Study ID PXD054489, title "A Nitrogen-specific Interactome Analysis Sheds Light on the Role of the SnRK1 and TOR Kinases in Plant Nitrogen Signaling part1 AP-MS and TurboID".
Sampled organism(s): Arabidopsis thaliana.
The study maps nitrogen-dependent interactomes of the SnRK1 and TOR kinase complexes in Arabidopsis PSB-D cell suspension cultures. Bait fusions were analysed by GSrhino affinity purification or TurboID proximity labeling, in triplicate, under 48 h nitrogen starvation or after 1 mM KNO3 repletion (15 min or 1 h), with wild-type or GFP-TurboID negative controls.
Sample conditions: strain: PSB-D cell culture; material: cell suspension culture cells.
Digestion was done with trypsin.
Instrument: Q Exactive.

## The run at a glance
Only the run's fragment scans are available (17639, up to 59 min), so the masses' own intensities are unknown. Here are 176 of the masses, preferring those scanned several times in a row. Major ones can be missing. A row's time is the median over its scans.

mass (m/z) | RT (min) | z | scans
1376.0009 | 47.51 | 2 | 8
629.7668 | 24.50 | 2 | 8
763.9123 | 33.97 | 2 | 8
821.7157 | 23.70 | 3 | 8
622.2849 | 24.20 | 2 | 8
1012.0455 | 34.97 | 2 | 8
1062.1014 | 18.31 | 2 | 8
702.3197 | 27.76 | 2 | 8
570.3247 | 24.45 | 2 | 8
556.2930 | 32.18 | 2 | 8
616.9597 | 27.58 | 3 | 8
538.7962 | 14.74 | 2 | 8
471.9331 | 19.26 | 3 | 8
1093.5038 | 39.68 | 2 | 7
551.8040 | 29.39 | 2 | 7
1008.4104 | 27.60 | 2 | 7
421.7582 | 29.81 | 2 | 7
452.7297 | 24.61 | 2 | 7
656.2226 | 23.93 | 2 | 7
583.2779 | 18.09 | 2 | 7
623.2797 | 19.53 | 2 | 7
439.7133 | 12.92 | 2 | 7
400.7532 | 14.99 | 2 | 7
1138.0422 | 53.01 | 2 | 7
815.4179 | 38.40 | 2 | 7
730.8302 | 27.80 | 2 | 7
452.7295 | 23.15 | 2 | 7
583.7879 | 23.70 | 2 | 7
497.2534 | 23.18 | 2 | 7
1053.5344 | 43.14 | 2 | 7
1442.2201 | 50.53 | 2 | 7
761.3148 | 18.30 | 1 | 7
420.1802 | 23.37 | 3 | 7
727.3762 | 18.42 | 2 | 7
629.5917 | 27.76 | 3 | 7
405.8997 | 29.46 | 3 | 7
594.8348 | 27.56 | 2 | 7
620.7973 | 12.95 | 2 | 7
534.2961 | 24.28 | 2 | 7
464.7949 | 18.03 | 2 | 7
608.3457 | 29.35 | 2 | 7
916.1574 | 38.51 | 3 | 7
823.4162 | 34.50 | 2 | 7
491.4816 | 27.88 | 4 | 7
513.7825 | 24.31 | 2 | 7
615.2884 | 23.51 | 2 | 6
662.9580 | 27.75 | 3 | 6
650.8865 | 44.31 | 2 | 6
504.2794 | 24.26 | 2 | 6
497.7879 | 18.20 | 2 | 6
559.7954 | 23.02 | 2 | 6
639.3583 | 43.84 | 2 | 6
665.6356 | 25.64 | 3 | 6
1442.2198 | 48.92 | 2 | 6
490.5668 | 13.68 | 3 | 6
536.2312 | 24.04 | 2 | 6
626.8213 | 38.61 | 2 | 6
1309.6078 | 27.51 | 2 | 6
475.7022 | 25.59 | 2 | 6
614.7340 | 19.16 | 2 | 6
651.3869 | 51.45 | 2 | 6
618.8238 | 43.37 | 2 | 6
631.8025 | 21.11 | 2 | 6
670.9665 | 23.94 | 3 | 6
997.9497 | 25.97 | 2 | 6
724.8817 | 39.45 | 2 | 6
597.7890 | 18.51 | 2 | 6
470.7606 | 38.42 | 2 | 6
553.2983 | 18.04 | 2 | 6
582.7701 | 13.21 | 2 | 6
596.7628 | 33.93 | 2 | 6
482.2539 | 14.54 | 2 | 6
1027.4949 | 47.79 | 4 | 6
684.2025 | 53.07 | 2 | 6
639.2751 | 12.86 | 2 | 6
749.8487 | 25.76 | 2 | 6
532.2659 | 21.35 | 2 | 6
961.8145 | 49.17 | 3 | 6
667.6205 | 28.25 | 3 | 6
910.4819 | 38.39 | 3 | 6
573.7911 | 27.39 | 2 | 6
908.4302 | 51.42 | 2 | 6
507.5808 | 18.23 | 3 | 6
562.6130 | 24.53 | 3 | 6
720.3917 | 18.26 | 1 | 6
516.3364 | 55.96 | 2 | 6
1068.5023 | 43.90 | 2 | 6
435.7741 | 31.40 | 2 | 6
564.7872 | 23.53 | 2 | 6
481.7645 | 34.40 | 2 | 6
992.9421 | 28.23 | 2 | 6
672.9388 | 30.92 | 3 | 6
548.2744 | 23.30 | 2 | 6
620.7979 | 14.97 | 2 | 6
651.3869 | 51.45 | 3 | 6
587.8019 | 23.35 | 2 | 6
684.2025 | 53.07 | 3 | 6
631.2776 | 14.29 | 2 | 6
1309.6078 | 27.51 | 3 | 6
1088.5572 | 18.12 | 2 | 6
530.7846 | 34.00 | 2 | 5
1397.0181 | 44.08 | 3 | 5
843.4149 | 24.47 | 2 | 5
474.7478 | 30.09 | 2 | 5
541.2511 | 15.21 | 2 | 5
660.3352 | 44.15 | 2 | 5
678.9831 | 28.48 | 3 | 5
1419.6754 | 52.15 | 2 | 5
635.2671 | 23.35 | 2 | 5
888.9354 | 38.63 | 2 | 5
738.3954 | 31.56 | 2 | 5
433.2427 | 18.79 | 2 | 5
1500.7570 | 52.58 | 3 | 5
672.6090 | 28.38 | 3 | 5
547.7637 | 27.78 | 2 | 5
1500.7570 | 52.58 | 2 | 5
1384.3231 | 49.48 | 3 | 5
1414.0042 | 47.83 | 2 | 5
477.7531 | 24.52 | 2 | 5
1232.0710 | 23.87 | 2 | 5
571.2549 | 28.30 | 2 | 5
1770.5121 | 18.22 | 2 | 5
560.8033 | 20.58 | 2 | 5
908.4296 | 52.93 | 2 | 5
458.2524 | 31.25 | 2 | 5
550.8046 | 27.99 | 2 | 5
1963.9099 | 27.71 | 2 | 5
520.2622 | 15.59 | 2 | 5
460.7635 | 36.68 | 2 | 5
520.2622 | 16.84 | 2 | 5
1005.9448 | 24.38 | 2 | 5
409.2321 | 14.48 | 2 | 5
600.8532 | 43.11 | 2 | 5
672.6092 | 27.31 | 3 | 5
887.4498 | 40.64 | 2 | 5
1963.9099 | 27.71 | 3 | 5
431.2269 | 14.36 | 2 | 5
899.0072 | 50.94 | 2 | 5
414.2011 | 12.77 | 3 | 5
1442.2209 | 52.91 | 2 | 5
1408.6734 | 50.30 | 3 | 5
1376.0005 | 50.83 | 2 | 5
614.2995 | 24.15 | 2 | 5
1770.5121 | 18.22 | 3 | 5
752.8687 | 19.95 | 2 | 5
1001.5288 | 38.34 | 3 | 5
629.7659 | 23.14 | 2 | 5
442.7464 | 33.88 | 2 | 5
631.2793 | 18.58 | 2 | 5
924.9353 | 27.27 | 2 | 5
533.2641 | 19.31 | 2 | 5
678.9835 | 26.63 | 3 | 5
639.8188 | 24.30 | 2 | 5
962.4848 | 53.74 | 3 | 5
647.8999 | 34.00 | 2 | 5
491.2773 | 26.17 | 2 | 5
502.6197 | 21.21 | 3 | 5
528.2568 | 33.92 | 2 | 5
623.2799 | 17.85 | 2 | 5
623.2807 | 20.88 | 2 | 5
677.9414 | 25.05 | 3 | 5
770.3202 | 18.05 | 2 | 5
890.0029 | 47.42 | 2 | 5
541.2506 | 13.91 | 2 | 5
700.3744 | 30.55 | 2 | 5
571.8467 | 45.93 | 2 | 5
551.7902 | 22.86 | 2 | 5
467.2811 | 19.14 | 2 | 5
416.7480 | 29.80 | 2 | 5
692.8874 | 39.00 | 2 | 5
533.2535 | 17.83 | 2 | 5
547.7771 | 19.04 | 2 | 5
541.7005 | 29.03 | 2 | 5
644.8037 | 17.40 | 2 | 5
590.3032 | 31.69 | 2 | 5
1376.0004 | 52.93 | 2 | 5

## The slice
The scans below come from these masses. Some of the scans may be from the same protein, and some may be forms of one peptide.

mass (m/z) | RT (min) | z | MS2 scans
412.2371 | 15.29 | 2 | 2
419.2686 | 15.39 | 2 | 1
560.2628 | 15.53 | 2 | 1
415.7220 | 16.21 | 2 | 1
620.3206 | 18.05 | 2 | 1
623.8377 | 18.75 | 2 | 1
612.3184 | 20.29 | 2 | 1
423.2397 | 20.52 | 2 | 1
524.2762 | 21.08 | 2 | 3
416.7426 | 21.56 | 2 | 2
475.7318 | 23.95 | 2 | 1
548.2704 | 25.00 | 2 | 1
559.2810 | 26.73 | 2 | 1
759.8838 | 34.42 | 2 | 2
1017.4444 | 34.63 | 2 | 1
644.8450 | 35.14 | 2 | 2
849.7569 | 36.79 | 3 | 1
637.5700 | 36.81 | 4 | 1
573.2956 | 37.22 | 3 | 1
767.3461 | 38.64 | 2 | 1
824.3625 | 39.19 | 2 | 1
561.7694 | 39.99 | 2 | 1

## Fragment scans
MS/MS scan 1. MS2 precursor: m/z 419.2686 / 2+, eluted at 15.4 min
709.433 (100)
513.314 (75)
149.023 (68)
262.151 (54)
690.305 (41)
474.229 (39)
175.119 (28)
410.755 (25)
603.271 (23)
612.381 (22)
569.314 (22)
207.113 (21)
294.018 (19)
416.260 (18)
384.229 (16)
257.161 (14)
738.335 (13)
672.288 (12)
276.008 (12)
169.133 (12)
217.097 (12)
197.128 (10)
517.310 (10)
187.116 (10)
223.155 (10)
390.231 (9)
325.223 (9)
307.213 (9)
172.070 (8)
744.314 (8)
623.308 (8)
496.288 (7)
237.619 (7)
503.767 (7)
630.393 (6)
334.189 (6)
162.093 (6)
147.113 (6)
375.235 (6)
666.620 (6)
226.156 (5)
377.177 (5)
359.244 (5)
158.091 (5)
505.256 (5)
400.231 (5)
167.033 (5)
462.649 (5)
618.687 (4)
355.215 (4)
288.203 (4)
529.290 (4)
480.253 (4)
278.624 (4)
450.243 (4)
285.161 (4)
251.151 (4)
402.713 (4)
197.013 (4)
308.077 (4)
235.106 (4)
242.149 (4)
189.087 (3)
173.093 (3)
Top candidate: KPVPLQR
Match probability: 0.95
Peak labels: y6 at 709.433, y4 at 513.314, y1 at 175.119, precursor-NH3^2 at 410.755, y5 at 612.381, y3 at 416.260, y4^2 at 257.161, b3 at 325.223, b3-H2O at 307.213, y4-NH3 at 496.288, b2 at 226.156, y1-NH3 at 158.091

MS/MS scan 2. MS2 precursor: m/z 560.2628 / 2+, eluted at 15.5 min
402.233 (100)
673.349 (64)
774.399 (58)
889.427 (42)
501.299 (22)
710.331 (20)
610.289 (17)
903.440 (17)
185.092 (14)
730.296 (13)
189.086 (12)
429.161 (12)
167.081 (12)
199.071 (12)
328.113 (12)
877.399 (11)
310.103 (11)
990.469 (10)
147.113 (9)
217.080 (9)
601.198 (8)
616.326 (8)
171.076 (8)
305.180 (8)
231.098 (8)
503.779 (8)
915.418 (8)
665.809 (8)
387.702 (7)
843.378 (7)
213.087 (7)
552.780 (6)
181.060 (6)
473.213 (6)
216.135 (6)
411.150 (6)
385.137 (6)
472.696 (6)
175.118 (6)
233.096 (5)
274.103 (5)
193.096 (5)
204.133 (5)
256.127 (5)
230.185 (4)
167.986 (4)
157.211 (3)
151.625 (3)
Top candidate: ESETGDVPGTK
Match probability: 0.99
Peak labels: y4 at 402.233, y7 at 673.349, y8 at 774.399, y5 at 501.299, y9 at 903.440, a2 at 189.086, b4-H2O at 429.161, b2-H2O at 199.071, b3-H2O at 328.113, y10 at 990.469, y1 at 147.113, b2 at 217.080, b6-H2O at 601.198, y6 at 616.326, y3 at 305.180, int. ET at 231.098, y8^2 at 387.702, int. ET-H2O at 213.087, int. TGD at 274.103, int. PGT at 256.127

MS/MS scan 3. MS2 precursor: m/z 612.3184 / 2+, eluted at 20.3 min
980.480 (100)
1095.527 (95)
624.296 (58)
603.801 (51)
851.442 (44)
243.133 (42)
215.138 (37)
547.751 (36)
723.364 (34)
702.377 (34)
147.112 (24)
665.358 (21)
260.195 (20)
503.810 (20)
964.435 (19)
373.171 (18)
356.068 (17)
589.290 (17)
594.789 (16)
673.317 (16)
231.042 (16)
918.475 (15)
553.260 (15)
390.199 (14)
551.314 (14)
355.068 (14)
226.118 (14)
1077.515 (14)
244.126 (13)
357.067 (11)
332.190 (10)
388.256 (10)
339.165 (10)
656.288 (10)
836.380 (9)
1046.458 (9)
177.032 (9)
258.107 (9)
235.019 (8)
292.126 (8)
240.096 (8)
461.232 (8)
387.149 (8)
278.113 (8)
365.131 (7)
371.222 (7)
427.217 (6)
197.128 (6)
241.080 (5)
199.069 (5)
Top candidate: KDESVNYQLK
Match probability: 0.99
Peak labels: y9 at 1095.527, precursor-NH3^2 at 603.801, y1 at 147.112, y5 at 665.358, y2 at 260.195, b8 at 964.435, b3 at 373.171, b6 at 673.317, y4 at 551.314, b2-H2O at 226.118, b9 at 1077.515, b2 at 244.126, y3 at 388.256, b6-NH3 at 656.288, b7 at 836.380, y3-NH3 at 371.222

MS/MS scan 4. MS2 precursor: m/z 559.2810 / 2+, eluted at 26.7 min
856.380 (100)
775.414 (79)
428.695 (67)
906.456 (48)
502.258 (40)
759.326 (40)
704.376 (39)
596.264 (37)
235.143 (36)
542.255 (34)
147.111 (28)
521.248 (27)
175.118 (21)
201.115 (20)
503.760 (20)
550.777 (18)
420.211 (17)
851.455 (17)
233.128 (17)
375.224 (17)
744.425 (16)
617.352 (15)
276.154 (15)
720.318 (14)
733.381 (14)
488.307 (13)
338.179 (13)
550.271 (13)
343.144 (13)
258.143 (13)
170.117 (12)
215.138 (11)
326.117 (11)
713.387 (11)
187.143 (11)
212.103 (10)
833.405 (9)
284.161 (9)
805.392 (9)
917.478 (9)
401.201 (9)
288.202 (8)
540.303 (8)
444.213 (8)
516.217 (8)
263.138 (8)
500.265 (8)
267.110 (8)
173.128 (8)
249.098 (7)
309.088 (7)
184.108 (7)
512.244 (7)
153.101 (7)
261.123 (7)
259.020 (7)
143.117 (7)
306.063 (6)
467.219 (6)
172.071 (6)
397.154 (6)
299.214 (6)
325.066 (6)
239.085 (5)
Top candidate: NPMASEIVEK
Match probability: 0.99
Peak labels: y7 at 775.414, y8 at 906.456, y9^2 at 502.258, y6 at 704.376, y1 at 147.111, precursor-NH3^2 at 550.777, y3 at 375.224, y5 at 617.352, y2 at 276.154, y4 at 488.307, precursor-H2O^2 at 550.271, b3 at 343.144, y2-H2O at 258.143, b3-NH3 at 326.117, b2 at 212.103, int. ASEI at 401.201, a2 at 184.108, b4-NH3 at 397.154

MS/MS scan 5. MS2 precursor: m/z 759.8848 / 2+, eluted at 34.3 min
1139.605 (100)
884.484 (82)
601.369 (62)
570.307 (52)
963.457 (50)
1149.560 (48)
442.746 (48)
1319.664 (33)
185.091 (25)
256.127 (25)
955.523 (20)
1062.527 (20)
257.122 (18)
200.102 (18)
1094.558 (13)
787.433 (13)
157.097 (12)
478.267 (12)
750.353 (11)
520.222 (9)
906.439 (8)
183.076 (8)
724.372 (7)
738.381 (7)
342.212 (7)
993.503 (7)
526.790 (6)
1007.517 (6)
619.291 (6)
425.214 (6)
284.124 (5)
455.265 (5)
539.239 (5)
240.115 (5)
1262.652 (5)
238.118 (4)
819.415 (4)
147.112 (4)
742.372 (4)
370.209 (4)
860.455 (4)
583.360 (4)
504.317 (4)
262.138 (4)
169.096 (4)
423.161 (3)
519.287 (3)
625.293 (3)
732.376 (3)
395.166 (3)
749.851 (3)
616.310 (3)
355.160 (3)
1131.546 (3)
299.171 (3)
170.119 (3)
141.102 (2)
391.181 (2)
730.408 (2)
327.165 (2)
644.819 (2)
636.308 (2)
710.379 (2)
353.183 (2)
Top candidate: AQGLSVGSSLVEEDK
Match probability: 0.99
Peak labels: y9 at 963.457, y11 at 1149.560, y13 at 1319.664, y10 at 1062.527, b3 at 257.122, b2 at 200.102, y4 at 520.222, y8 at 906.439, b2-NH3 at 183.076, y14^2 at 724.372, a4 at 342.212, y5 at 619.291, y12 at 1262.652, y7 at 819.415, y1 at 147.112, b4 at 370.209, y2 at 262.138, y6 at 732.376, y11-H2O at 1131.546, int. QGL at 299.171, y3 at 391.181, b4-NH3 at 353.183

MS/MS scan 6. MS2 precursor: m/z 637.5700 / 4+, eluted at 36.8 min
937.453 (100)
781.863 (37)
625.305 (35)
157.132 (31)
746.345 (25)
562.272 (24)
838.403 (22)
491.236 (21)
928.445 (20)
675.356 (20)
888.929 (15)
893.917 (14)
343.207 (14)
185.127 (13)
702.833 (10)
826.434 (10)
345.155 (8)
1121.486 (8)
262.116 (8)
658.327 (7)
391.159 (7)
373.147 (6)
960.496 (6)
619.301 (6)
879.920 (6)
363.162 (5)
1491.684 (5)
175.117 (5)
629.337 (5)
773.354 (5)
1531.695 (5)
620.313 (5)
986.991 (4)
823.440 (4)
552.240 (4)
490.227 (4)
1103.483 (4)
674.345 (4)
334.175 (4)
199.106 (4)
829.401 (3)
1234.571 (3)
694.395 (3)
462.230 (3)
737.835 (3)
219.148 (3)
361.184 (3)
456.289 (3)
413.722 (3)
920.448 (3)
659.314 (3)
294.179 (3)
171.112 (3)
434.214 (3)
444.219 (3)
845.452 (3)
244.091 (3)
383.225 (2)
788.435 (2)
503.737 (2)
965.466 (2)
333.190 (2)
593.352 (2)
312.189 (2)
Top candidate: AIEGGFVPTLASSNNEHETHLPAR
Match probability: 0.99
Peak labels: y17^2 at 937.453, y14^2 at 781.863, y17^3 at 625.305, a2 at 157.132, y13^2 at 746.345, y15^2 at 838.403, y17-H2O^2 at 928.445, y16^2 at 888.929, y3 at 343.207, b2 at 185.127, y12^2 at 702.833, int. GGF at 262.116, y18^3 at 658.327, int. EGGF at 391.159, y8 at 960.496, y16-H2O^2 at 879.920, y13 at 1491.684, y1 at 175.117, y14-NH3^2 at 773.354, y18^2 at 986.991, y7 at 823.440, b7 at 674.345, int. PT at 199.106, y15-H2O^2 at 829.401, y6 at 694.395, y13-NH3^2 at 737.835, int. GGFV at 361.184, y4 at 456.289, y11^2 at 659.314, int. PTL-H2O at 294.179, int. PT-CO at 171.112, int. NE at 244.091, int. PTLA at 383.225, y5 at 593.352, int. PTL at 312.189

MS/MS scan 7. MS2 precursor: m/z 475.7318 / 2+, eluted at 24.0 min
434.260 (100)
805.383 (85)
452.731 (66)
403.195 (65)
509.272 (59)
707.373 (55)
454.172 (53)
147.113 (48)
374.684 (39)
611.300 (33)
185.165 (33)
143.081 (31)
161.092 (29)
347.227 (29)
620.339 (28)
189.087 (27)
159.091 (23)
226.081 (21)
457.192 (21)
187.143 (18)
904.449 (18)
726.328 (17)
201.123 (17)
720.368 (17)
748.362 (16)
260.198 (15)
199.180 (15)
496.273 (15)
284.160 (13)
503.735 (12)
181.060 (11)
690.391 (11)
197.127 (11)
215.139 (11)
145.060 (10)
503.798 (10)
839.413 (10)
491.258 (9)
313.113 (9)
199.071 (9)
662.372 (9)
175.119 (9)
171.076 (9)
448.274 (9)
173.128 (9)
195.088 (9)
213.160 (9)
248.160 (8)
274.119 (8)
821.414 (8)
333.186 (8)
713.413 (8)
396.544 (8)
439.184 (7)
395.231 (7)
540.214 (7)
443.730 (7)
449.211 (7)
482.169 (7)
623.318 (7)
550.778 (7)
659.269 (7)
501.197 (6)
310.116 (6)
Top candidate: ENSWSSLK
Match probability: 0.99
Peak labels: y4 at 434.260, y6 at 707.373, y1 at 147.113, y3 at 347.227, y5 at 620.339, imm. W at 159.091, b2-H2O at 226.081, y2 at 260.198, b3-H2O at 313.113, y7 at 821.414

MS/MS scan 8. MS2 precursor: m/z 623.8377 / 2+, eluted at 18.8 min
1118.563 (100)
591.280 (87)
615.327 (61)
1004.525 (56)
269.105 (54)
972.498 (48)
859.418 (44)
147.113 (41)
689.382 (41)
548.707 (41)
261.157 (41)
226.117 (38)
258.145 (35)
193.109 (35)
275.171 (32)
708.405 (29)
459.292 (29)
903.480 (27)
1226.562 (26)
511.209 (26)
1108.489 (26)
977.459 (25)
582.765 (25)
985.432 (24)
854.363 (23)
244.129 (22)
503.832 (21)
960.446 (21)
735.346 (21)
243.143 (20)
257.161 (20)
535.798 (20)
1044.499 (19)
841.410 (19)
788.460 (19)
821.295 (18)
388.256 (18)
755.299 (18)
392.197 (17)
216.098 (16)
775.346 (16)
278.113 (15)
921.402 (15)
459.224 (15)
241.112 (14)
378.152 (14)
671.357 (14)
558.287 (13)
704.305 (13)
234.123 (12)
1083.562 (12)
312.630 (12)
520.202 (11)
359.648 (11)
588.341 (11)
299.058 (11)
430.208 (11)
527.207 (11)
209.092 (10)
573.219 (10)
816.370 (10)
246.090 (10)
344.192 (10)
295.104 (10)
Top candidate: KNTDVTEAIQK
Match probability: 0.99
Peak labels: y10 at 1118.563, precursor-NH3^2 at 615.327, y9 at 1004.525, b9 at 972.498, b8 at 859.418, y1 at 147.113, y6 at 689.382, b2-NH3 at 226.117, y2-NH3 at 258.145, y2 at 275.171, y4 at 459.292, y8 at 903.480, b2 at 243.143, y2-H2O at 257.161, b8-H2O at 841.410, y7 at 788.460, y3 at 388.256, int. NT at 216.098, b4 at 459.224, b5 at 558.287, y5 at 588.341, b8^2 at 430.208, b3 at 344.192
Probably mixed in: HMQNPM(+15.99)VMNK (2+, m/z 623.28): y2 at 261.157, b2 at 269.105, y3 at 392.197, b4 at 511.209, b6 at 755.299, b7 at 854.363, y8 at 977.459, y9 at 1108.489

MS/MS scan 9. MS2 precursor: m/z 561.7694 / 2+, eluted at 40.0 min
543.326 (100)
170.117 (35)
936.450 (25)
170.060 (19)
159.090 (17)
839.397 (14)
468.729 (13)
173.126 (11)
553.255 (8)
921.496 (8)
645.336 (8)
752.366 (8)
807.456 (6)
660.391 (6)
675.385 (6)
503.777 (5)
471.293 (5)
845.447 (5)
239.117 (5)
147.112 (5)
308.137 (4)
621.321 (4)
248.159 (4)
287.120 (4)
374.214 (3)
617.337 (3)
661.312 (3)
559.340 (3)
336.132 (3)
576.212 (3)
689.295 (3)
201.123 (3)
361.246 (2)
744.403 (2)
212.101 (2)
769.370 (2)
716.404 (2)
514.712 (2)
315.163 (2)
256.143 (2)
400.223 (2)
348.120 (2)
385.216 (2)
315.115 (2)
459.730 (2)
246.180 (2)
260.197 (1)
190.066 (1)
Top candidate: WPSMEMITK
Match probability: 0.99
Peak labels: y8 at 936.450, imm. W at 159.090, y7 at 839.397, y8^2 at 468.729, precursor-NH3^2 at 553.255, y6 at 752.366, y1 at 147.112, y5 at 621.321, y2 at 248.159, int. PSMEM at 576.212, int. PSMEMI at 689.295, y3 at 361.246, a2 at 256.143, int. SME at 348.120

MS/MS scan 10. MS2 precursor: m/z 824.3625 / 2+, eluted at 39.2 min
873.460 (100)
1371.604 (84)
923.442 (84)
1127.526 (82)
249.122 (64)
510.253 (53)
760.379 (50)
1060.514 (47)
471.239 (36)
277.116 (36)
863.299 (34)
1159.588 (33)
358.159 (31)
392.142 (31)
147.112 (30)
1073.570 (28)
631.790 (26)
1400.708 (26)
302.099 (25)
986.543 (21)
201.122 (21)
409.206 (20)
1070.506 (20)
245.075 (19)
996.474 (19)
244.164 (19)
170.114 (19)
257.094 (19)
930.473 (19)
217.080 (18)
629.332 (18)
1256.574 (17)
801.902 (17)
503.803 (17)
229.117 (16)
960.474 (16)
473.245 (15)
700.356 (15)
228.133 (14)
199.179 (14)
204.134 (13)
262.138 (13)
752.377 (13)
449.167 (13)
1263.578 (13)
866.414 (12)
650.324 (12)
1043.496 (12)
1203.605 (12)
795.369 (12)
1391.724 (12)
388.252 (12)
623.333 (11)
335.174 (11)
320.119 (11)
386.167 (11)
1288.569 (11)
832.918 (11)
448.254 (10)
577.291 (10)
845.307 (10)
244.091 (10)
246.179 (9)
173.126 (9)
Top candidate: FEDEGFGNEITFDK
Match probability: 0.99
Peak labels: y12 at 1371.604, y8 at 923.442, y10 at 1127.526, a2 at 249.122, y4 at 510.253, b2 at 277.116, b3 at 392.142, y1 at 147.112, int. DEG at 302.099, y3 at 409.206, y9 at 1070.506, y11 at 1256.574, y2 at 262.138, y6 at 752.377, int. DEGF at 449.167, y7 at 866.414, y5 at 623.333

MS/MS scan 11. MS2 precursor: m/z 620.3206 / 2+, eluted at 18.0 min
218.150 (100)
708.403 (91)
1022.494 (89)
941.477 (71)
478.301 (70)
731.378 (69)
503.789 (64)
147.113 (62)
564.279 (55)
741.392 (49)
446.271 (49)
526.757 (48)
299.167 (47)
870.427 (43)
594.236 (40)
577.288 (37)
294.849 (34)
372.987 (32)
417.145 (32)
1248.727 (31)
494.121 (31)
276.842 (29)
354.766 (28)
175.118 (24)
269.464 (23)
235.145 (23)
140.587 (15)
Top candidate: LGQAEHALSDAK
Match probability: 0.90
Peak labels: y2 at 218.150, b10 at 1022.494, y9 at 941.477, y1 at 147.113, y7 at 741.392, y10-NH3^2 at 526.757, b3 at 299.167, y8 at 870.427

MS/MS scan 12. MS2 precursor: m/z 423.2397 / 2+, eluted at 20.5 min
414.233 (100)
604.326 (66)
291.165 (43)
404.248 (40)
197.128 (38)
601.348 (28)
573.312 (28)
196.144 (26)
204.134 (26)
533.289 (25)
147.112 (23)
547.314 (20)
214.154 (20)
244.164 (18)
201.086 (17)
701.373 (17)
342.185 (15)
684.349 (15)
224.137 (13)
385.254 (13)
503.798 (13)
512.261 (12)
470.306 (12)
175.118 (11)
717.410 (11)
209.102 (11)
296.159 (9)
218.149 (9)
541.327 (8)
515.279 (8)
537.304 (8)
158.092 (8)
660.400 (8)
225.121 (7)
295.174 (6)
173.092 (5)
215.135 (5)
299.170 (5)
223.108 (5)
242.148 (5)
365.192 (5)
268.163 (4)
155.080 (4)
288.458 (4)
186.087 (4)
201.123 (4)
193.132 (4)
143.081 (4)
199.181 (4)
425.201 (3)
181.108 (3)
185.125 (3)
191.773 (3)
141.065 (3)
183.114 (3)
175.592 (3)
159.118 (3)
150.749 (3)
Top candidate: QLAELSGK
Match probability: 0.99
Peak labels: precursor-H2O^2 at 414.233, y6 at 604.326, y3 at 291.165, y4 at 404.248, y2 at 204.134, y5 at 533.289, y1 at 147.112, a2 at 214.154, int. AE at 201.086, b2-H2O at 224.137, y7 at 717.410, b3-NH3 at 296.159, y5-H2O at 515.279, b5-H2O at 537.304, b2-NH3 at 225.121, b3-H2O at 295.174, int. AE-CO at 173.092, b2 at 242.148, int. LS at 201.123, b4-NH3 at 425.201

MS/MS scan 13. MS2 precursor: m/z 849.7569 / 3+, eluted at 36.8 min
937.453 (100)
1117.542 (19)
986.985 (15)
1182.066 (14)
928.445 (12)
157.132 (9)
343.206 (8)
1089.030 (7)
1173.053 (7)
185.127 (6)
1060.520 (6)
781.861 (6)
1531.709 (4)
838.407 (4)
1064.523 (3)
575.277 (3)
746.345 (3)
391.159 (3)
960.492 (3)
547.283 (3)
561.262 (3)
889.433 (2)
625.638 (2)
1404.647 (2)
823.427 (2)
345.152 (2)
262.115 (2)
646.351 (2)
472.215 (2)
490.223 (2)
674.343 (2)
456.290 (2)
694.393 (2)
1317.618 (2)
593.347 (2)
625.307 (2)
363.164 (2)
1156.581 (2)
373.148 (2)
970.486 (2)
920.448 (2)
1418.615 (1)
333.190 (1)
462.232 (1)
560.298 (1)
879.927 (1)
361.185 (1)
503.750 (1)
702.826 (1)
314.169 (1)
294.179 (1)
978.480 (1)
The same neutral mass as scan 6, at another charge and at about the same time. Recurring here: scan 6's y7, y8, y12^2, y13^2, y14^2, y15^2, y17^2 and y18^2.
Top candidate: AIEGGFVPTLASSNNEHETHLPAR
Match probability: 0.99
Peak labels: y17^2 at 937.453, y21^2 at 1117.542, y18^2 at 986.985, y22^2 at 1182.066, y17-H2O^2 at 928.445, a2 at 157.132, y3 at 343.206, y20^2 at 1089.030, y22-H2O^2 at 1173.053, b2 at 185.127, y19^2 at 1060.520, y14^2 at 781.861, y15^2 at 838.407, b6 at 575.277, y13^2 at 746.345, int. EGGF at 391.159, y8 at 960.492, a6 at 547.283, y12 at 1404.647, y7 at 823.427, int. GGF at 262.115, a7 at 646.351, b7 at 674.343, y4 at 456.290, y6 at 694.393, y11 at 1317.618, y5 at 593.347, y16-H2O^2 at 879.927, int. GGFV at 361.185, y12^2 at 702.826, b3 at 314.169, y18-NH3^2 at 978.480

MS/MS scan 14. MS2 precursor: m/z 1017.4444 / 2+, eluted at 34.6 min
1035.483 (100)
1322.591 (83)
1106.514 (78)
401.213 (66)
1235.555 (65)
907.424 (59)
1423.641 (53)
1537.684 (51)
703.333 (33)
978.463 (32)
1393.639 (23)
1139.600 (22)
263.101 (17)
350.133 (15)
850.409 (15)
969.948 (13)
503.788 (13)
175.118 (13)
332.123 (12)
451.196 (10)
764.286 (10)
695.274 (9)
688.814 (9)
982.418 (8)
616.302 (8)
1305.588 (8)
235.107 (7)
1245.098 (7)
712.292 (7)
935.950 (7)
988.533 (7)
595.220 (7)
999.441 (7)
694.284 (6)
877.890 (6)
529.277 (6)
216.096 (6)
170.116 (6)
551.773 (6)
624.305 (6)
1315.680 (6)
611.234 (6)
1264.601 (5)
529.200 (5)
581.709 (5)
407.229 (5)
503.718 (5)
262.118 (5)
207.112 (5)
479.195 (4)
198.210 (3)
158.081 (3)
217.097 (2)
Top candidate: FDSFNTSEAGAGFSSQPER
Match probability: 0.99
Peak labels: y10 at 1035.483, y13 at 1322.591, y11 at 1106.514, y3 at 401.213, y12 at 1235.555, y8 at 907.424, y14 at 1423.641, y15 at 1537.684, y6 at 703.333, y9 at 978.463, b2 at 263.101, b3 at 350.133, y7 at 850.409, y1 at 175.118, b3-H2O at 332.123, y5 at 616.302, a2 at 235.107, b6 at 712.292, b6-H2O at 694.284, y17-NH3^2 at 877.890, y4 at 529.277, int. NT at 216.096, int. FN at 262.118, b4-H2O at 479.195, int. NT+i at 217.097

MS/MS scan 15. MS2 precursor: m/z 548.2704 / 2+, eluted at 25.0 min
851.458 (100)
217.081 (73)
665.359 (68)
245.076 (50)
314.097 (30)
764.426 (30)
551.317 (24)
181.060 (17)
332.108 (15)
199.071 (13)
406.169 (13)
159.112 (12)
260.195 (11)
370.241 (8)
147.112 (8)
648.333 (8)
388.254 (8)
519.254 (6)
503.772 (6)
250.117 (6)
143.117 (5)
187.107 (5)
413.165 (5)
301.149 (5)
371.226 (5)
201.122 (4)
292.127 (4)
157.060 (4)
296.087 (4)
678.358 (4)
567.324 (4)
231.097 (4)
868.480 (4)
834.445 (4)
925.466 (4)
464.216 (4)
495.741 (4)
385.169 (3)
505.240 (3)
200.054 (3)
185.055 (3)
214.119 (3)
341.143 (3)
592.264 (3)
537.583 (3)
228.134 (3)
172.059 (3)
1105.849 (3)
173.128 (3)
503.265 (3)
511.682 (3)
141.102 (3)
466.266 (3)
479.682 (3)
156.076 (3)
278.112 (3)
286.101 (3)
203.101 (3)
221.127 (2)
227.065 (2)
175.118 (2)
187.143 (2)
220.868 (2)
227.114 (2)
Against scan 3, the neutral mass is about 128.10 Da lighter. The peaks in common include scan 3's y1, y2, y3, y4 and y5. Shifted by that mass: that scan's b3 to 245.076 (b2 here).
Top candidate: DESVNYQLK
Match probability: 0.99
Peak labels: y7 at 851.458, a2 at 217.081, y5 at 665.359, b2 at 245.076, b3-H2O at 314.097, y6 at 764.426, y4 at 551.317, b3 at 332.108, int. NYQ at 406.169, int. SV-CO at 159.112, y2 at 260.195, y3-H2O at 370.241, y1 at 147.112, y5-NH3 at 648.333, y3 at 388.254, int. NYQL at 519.254, int. NY-CO at 250.117, int. SV at 187.107, b4-H2O at 413.165, int. SVN at 301.149, y3-NH3 at 371.226, int. YQ at 292.127, int. VNYQ at 505.240, int. VN at 214.119, int. NY at 278.112, b2-H2O at 227.065

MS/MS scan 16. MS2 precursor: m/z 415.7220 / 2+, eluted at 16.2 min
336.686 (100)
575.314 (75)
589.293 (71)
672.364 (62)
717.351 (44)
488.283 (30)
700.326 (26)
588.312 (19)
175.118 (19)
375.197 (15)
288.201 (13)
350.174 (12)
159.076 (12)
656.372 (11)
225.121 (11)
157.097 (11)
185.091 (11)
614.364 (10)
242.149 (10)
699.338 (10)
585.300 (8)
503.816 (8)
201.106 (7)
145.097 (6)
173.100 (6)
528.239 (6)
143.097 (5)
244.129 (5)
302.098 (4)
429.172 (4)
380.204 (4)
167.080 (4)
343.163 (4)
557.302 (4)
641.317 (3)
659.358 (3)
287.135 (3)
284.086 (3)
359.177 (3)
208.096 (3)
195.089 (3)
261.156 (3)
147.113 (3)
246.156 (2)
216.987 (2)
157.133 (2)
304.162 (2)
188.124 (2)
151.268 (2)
Top candidate: ASPSLAER
Match probability: 0.99
Peak labels: y6^2 at 336.686, y5 at 575.314, y6 at 672.364, y4 at 488.283, y1 at 175.118, y3 at 375.197, b2 at 159.076, int. SP-CO at 157.097, int. SP at 185.091, y7^2 at 380.204, int. SP-H2O at 167.080, b4 at 343.163, y5-H2O at 557.302, y2-NH3 at 287.135, y2 at 304.162

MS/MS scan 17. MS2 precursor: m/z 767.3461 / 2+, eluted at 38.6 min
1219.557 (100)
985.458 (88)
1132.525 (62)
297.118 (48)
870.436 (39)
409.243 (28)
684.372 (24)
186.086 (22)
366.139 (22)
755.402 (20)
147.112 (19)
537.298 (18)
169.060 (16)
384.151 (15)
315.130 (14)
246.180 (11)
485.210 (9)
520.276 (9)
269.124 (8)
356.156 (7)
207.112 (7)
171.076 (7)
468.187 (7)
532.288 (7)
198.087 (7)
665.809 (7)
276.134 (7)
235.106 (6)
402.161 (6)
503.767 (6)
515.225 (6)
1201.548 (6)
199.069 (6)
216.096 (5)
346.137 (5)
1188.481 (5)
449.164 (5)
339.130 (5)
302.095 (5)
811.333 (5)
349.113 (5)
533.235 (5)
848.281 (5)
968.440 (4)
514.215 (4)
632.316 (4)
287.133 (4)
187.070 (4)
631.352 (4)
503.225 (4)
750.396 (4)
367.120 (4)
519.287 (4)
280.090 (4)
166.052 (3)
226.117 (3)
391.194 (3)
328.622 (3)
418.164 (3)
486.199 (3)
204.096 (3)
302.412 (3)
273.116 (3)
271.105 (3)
Top candidate: EGQSFDDAFQYVK
Match probability: 0.99
Peak labels: y10 at 1219.557, y8 at 985.458, y9 at 1132.525, b3-H2O at 297.118, y7 at 870.436, y3 at 409.243, y5 at 684.372, int. GQ at 186.086, y6 at 755.402, y1 at 147.112, y4 at 537.298, b2-H2O at 169.060, b4-H2O at 384.151, b3 at 315.130, y2 at 246.180, y4-NH3 at 520.276, int. SF-CO at 207.112, int. QS-H2O at 198.087, int. FQ at 276.134, int. SF at 235.106, b4 at 402.161, y10-H2O at 1201.548, int. QS at 216.096, int. FDDA at 449.164, int. DDA at 302.095, y8-NH3 at 968.440, a3 at 287.133, b2 at 187.070, y4-H2O at 519.287, int. QYV at 391.194, int. GQS at 273.116

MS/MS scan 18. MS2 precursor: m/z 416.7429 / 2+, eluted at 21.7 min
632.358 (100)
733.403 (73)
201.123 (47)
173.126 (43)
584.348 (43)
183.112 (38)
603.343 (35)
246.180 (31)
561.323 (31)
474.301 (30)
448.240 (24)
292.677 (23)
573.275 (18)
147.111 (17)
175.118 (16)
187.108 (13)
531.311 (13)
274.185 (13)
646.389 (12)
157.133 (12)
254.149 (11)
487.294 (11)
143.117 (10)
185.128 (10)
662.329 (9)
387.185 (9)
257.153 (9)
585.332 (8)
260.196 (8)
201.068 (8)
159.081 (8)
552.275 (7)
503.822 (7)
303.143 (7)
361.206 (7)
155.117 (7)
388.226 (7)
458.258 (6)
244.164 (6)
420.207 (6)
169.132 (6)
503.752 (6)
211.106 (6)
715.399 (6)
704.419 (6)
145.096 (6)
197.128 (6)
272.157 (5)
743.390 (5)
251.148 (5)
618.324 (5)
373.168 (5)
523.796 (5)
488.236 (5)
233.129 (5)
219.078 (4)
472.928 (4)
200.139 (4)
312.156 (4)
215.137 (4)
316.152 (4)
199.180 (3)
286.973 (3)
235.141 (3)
Top candidate: VTALSDVK
Match probability: 0.99
Peak labels: y6 at 632.358, y7 at 733.403, b2 at 201.123, a2 at 173.126, b2-H2O at 183.112, y2 at 246.180, y5 at 561.323, y4 at 448.240, y1 at 147.111, int. AL-CO at 157.133, b3-H2O at 254.149, int. AL at 185.128, int. ALSD at 387.185, y3 at 361.206, a3 at 244.164, y7-H2O at 715.399, b3 at 272.157

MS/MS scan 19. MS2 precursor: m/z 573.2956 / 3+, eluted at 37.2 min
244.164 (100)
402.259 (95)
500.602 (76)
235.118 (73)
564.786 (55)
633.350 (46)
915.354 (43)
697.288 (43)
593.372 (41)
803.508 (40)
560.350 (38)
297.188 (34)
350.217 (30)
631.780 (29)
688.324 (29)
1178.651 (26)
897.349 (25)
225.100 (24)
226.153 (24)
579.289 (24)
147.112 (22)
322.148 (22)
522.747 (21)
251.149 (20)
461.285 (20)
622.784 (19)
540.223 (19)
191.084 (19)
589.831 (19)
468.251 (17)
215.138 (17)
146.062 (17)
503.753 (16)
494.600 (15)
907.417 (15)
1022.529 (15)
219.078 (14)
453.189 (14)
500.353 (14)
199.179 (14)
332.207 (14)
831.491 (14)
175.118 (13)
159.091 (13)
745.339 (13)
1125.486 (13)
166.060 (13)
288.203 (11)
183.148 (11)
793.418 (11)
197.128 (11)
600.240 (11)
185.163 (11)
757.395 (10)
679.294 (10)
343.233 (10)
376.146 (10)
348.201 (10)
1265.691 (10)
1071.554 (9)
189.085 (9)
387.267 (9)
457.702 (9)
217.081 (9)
Top candidate: MSPHSPYDPLHLVPK
Match probability: 0.99
Peak labels: y2 at 244.164, y7^2 at 402.259, y13^3 at 500.602, int. PH at 235.118, y11^2 at 633.350, b8 at 915.354, int. PHSPYD at 697.288, y5 at 593.372, y7 at 803.508, int. PLHLV at 560.350, y5^2 at 297.188, int. HLV at 350.217, b11^2 at 631.780, b12^2 at 688.324, y10 at 1178.651, b8-H2O at 897.349, y2-H2O at 226.153, y1 at 147.112, int. SPH at 322.148, int. LH at 251.149, int. PLHL at 461.285, b11-H2O^2 at 622.784, b5 at 540.223, a2 at 191.084, y10^2 at 589.831, y12^3 at 468.251, b2 at 219.078, b4 at 453.189, b10 at 1125.486, int. VP at 197.128, y3 at 343.233, int. PYD at 376.146, int. PLH at 348.201, y11 at 1265.691

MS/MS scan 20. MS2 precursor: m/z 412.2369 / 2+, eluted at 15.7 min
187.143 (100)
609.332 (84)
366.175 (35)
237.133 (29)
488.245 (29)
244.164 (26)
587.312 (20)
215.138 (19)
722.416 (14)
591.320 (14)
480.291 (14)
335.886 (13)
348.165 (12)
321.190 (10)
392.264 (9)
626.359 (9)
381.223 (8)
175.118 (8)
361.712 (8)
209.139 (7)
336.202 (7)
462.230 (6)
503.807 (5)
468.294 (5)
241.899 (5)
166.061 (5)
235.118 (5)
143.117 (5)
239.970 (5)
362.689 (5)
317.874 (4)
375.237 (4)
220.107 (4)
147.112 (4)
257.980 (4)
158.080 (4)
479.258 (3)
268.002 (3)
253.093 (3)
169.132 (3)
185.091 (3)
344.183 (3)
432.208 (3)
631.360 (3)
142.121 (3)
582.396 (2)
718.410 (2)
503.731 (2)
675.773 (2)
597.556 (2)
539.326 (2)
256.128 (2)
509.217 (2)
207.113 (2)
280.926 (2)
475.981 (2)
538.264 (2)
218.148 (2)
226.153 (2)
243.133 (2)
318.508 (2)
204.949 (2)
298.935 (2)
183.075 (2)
Top candidate: TLEVHPK
Match probability: 0.99
Peak labels: a2 at 187.143, y5 at 609.332, int. EVH at 366.175, int. VH at 237.133, y2 at 244.164, b2 at 215.138, y6 at 722.416, y5-H2O at 591.320, y4 at 480.291, int. EVH-H2O at 348.165, y3 at 381.223, y6^2 at 361.712, int. VH-CO at 209.139, int. HP at 235.118, y1 at 147.112, int. LEVH at 479.258, b3 at 344.183, y2-H2O at 226.153, int. LE at 243.133

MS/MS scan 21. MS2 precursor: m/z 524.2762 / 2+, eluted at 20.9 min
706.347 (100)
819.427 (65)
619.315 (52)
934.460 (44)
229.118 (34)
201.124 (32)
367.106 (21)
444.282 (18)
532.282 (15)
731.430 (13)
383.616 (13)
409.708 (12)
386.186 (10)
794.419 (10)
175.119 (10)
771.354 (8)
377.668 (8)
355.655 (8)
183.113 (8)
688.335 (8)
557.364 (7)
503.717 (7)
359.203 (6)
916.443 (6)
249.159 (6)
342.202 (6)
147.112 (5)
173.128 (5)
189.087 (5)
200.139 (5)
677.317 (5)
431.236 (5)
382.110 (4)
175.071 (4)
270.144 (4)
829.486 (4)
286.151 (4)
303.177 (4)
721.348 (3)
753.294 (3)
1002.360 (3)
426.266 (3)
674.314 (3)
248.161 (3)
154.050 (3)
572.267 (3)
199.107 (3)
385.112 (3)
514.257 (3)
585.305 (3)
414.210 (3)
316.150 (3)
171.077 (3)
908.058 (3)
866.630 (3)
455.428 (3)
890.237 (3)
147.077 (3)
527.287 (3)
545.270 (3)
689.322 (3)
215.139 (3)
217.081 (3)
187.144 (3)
Top candidate: LDLSSTQQR
Match probability: 0.99
Peak labels: y6 at 706.347, y7 at 819.427, y5 at 619.315, y8 at 934.460, b2 at 229.118, a2 at 201.124, y4 at 532.282, y1 at 175.119, y6-H2O at 688.335, y8-H2O at 916.443, b3 at 342.202, int. ST at 189.087, y3 at 431.236, int. SS at 175.071, y2-NH3 at 286.151, y2 at 303.177, y3-NH3 at 414.210, int. DLS at 316.150, int. ST-H2O at 171.077, int. SS-CO at 147.077, y6-NH3 at 689.322

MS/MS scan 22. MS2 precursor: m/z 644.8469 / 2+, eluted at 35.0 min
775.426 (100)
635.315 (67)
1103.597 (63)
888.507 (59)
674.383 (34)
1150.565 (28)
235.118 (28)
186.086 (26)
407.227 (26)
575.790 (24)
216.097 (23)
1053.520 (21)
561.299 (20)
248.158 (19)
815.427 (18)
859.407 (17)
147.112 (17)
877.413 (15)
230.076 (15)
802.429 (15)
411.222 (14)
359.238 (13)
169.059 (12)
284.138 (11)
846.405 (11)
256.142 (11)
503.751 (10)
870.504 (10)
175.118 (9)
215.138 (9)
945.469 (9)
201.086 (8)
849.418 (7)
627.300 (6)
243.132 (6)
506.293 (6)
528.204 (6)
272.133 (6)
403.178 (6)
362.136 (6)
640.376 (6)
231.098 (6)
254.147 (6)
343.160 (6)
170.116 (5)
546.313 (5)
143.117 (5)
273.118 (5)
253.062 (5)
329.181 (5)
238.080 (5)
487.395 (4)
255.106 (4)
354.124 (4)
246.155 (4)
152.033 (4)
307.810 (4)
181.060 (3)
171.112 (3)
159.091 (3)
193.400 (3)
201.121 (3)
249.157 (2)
Top candidate: GQSQLTISDIAR
Match probability: 0.99
Peak labels: y7 at 775.426, y10 at 1103.597, y8 at 888.507, y6 at 674.383, b2 at 186.086, int. QS at 216.097, y5 at 561.299, b8 at 815.427, y3 at 359.238, b2-NH3 at 169.059, y8-H2O at 870.504, y1 at 175.118, int. LT at 215.138, b3 at 273.118, y6-NH3^2 at 329.181, b3-H2O at 255.106, y2 at 246.155, int. IS at 201.121

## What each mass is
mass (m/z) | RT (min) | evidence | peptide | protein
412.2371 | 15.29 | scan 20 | TLEVHPK | TWD40-1
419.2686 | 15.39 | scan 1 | KPVPLQR | EMB2765 (A0A178VV92)
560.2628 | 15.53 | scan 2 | ESETGDVPGTK | Serine aminopeptidase S33 domain-containing protein (Q9LUH4)
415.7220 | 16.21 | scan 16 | ASPSLAER | MKP1
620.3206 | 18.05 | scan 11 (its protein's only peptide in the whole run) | LGQAEHALSDAK | Serine/threonine-protein kinase BSK1-like TPR repeats domain-containing protein (A0A654F440) (rests on one peptide)
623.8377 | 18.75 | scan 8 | KNTDVTEAIQK | EBP1
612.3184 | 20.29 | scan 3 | KDESVNYQLK | EBP1
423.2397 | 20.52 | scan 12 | QLAELSGK | PGK3
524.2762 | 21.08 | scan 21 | LDLSSTQQR | MKP1
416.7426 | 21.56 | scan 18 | VTALSDVK | At1g74260
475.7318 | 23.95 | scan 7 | ENSWSSLK | MKP1
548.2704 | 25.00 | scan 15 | DESVNYQLK | EBP1
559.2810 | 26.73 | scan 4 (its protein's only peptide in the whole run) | NPMASEIVEK | PHOX3 (rests on one peptide)
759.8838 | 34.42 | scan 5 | AQGLSVGSSLVEEDK | PGK3 (or a close relative)
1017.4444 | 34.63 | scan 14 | FDSFNTSEAGAGFSSQPER | ATEH1
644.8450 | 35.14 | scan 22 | GQSQLTISDIAR | TWD40-1
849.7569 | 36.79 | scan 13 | AIEGGFVPTLASSNNEHETHLPAR | MKP1
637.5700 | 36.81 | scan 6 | AIEGGFVPTLASSNNEHETHLPAR | MKP1
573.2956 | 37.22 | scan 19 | MSPHSPYDPLHLVPK | MKP1
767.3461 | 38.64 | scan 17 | EGQSFDDAFQYVK | MKP1
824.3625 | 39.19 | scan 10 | FEDEGFGNEITFDK | ATEH1
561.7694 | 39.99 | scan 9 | WPSMEMITK | MKP1

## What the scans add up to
- Scans 3, 8 and 15: 3 peptides of ERBB-3 BINDING PROTEIN 1 (EBP1, Q96327). These scans cover residues 161-171 and 247-256 of its 392 residues.
- Scans 5 and 12: 2 peptides of Phosphoglycerate kinase 3, cytosolic (PGK3, Q9SAJ4). These scans cover residues 233-247 and 342-349 of its 401 residues. 1 of the peptides could also come from a close relative.
- Scans 6, 7, 9, 13, 16, 17, 19 and 21: 7 peptides of Protein-tyrosine-phosphatase MKP1 (MKP1, Q9C5S1). These scans cover residues 121-129, 254-266, 305-319, 426-457, 577-584 and 678-686 of its 784 residues.
- Scans 10 and 14: 2 peptides of Calcium-binding EF hand family protein (ATEH1, Q9LM78). These scans cover residues 704-717 and 898-916 of its 1019 residues.
- Scans 20 and 22: 2 peptides of Transducin/WD40 repeat-like superfamily protein (TWD40-1, F4J0P2). These scans cover residues 321-327 and 400-411 of its 1614 residues.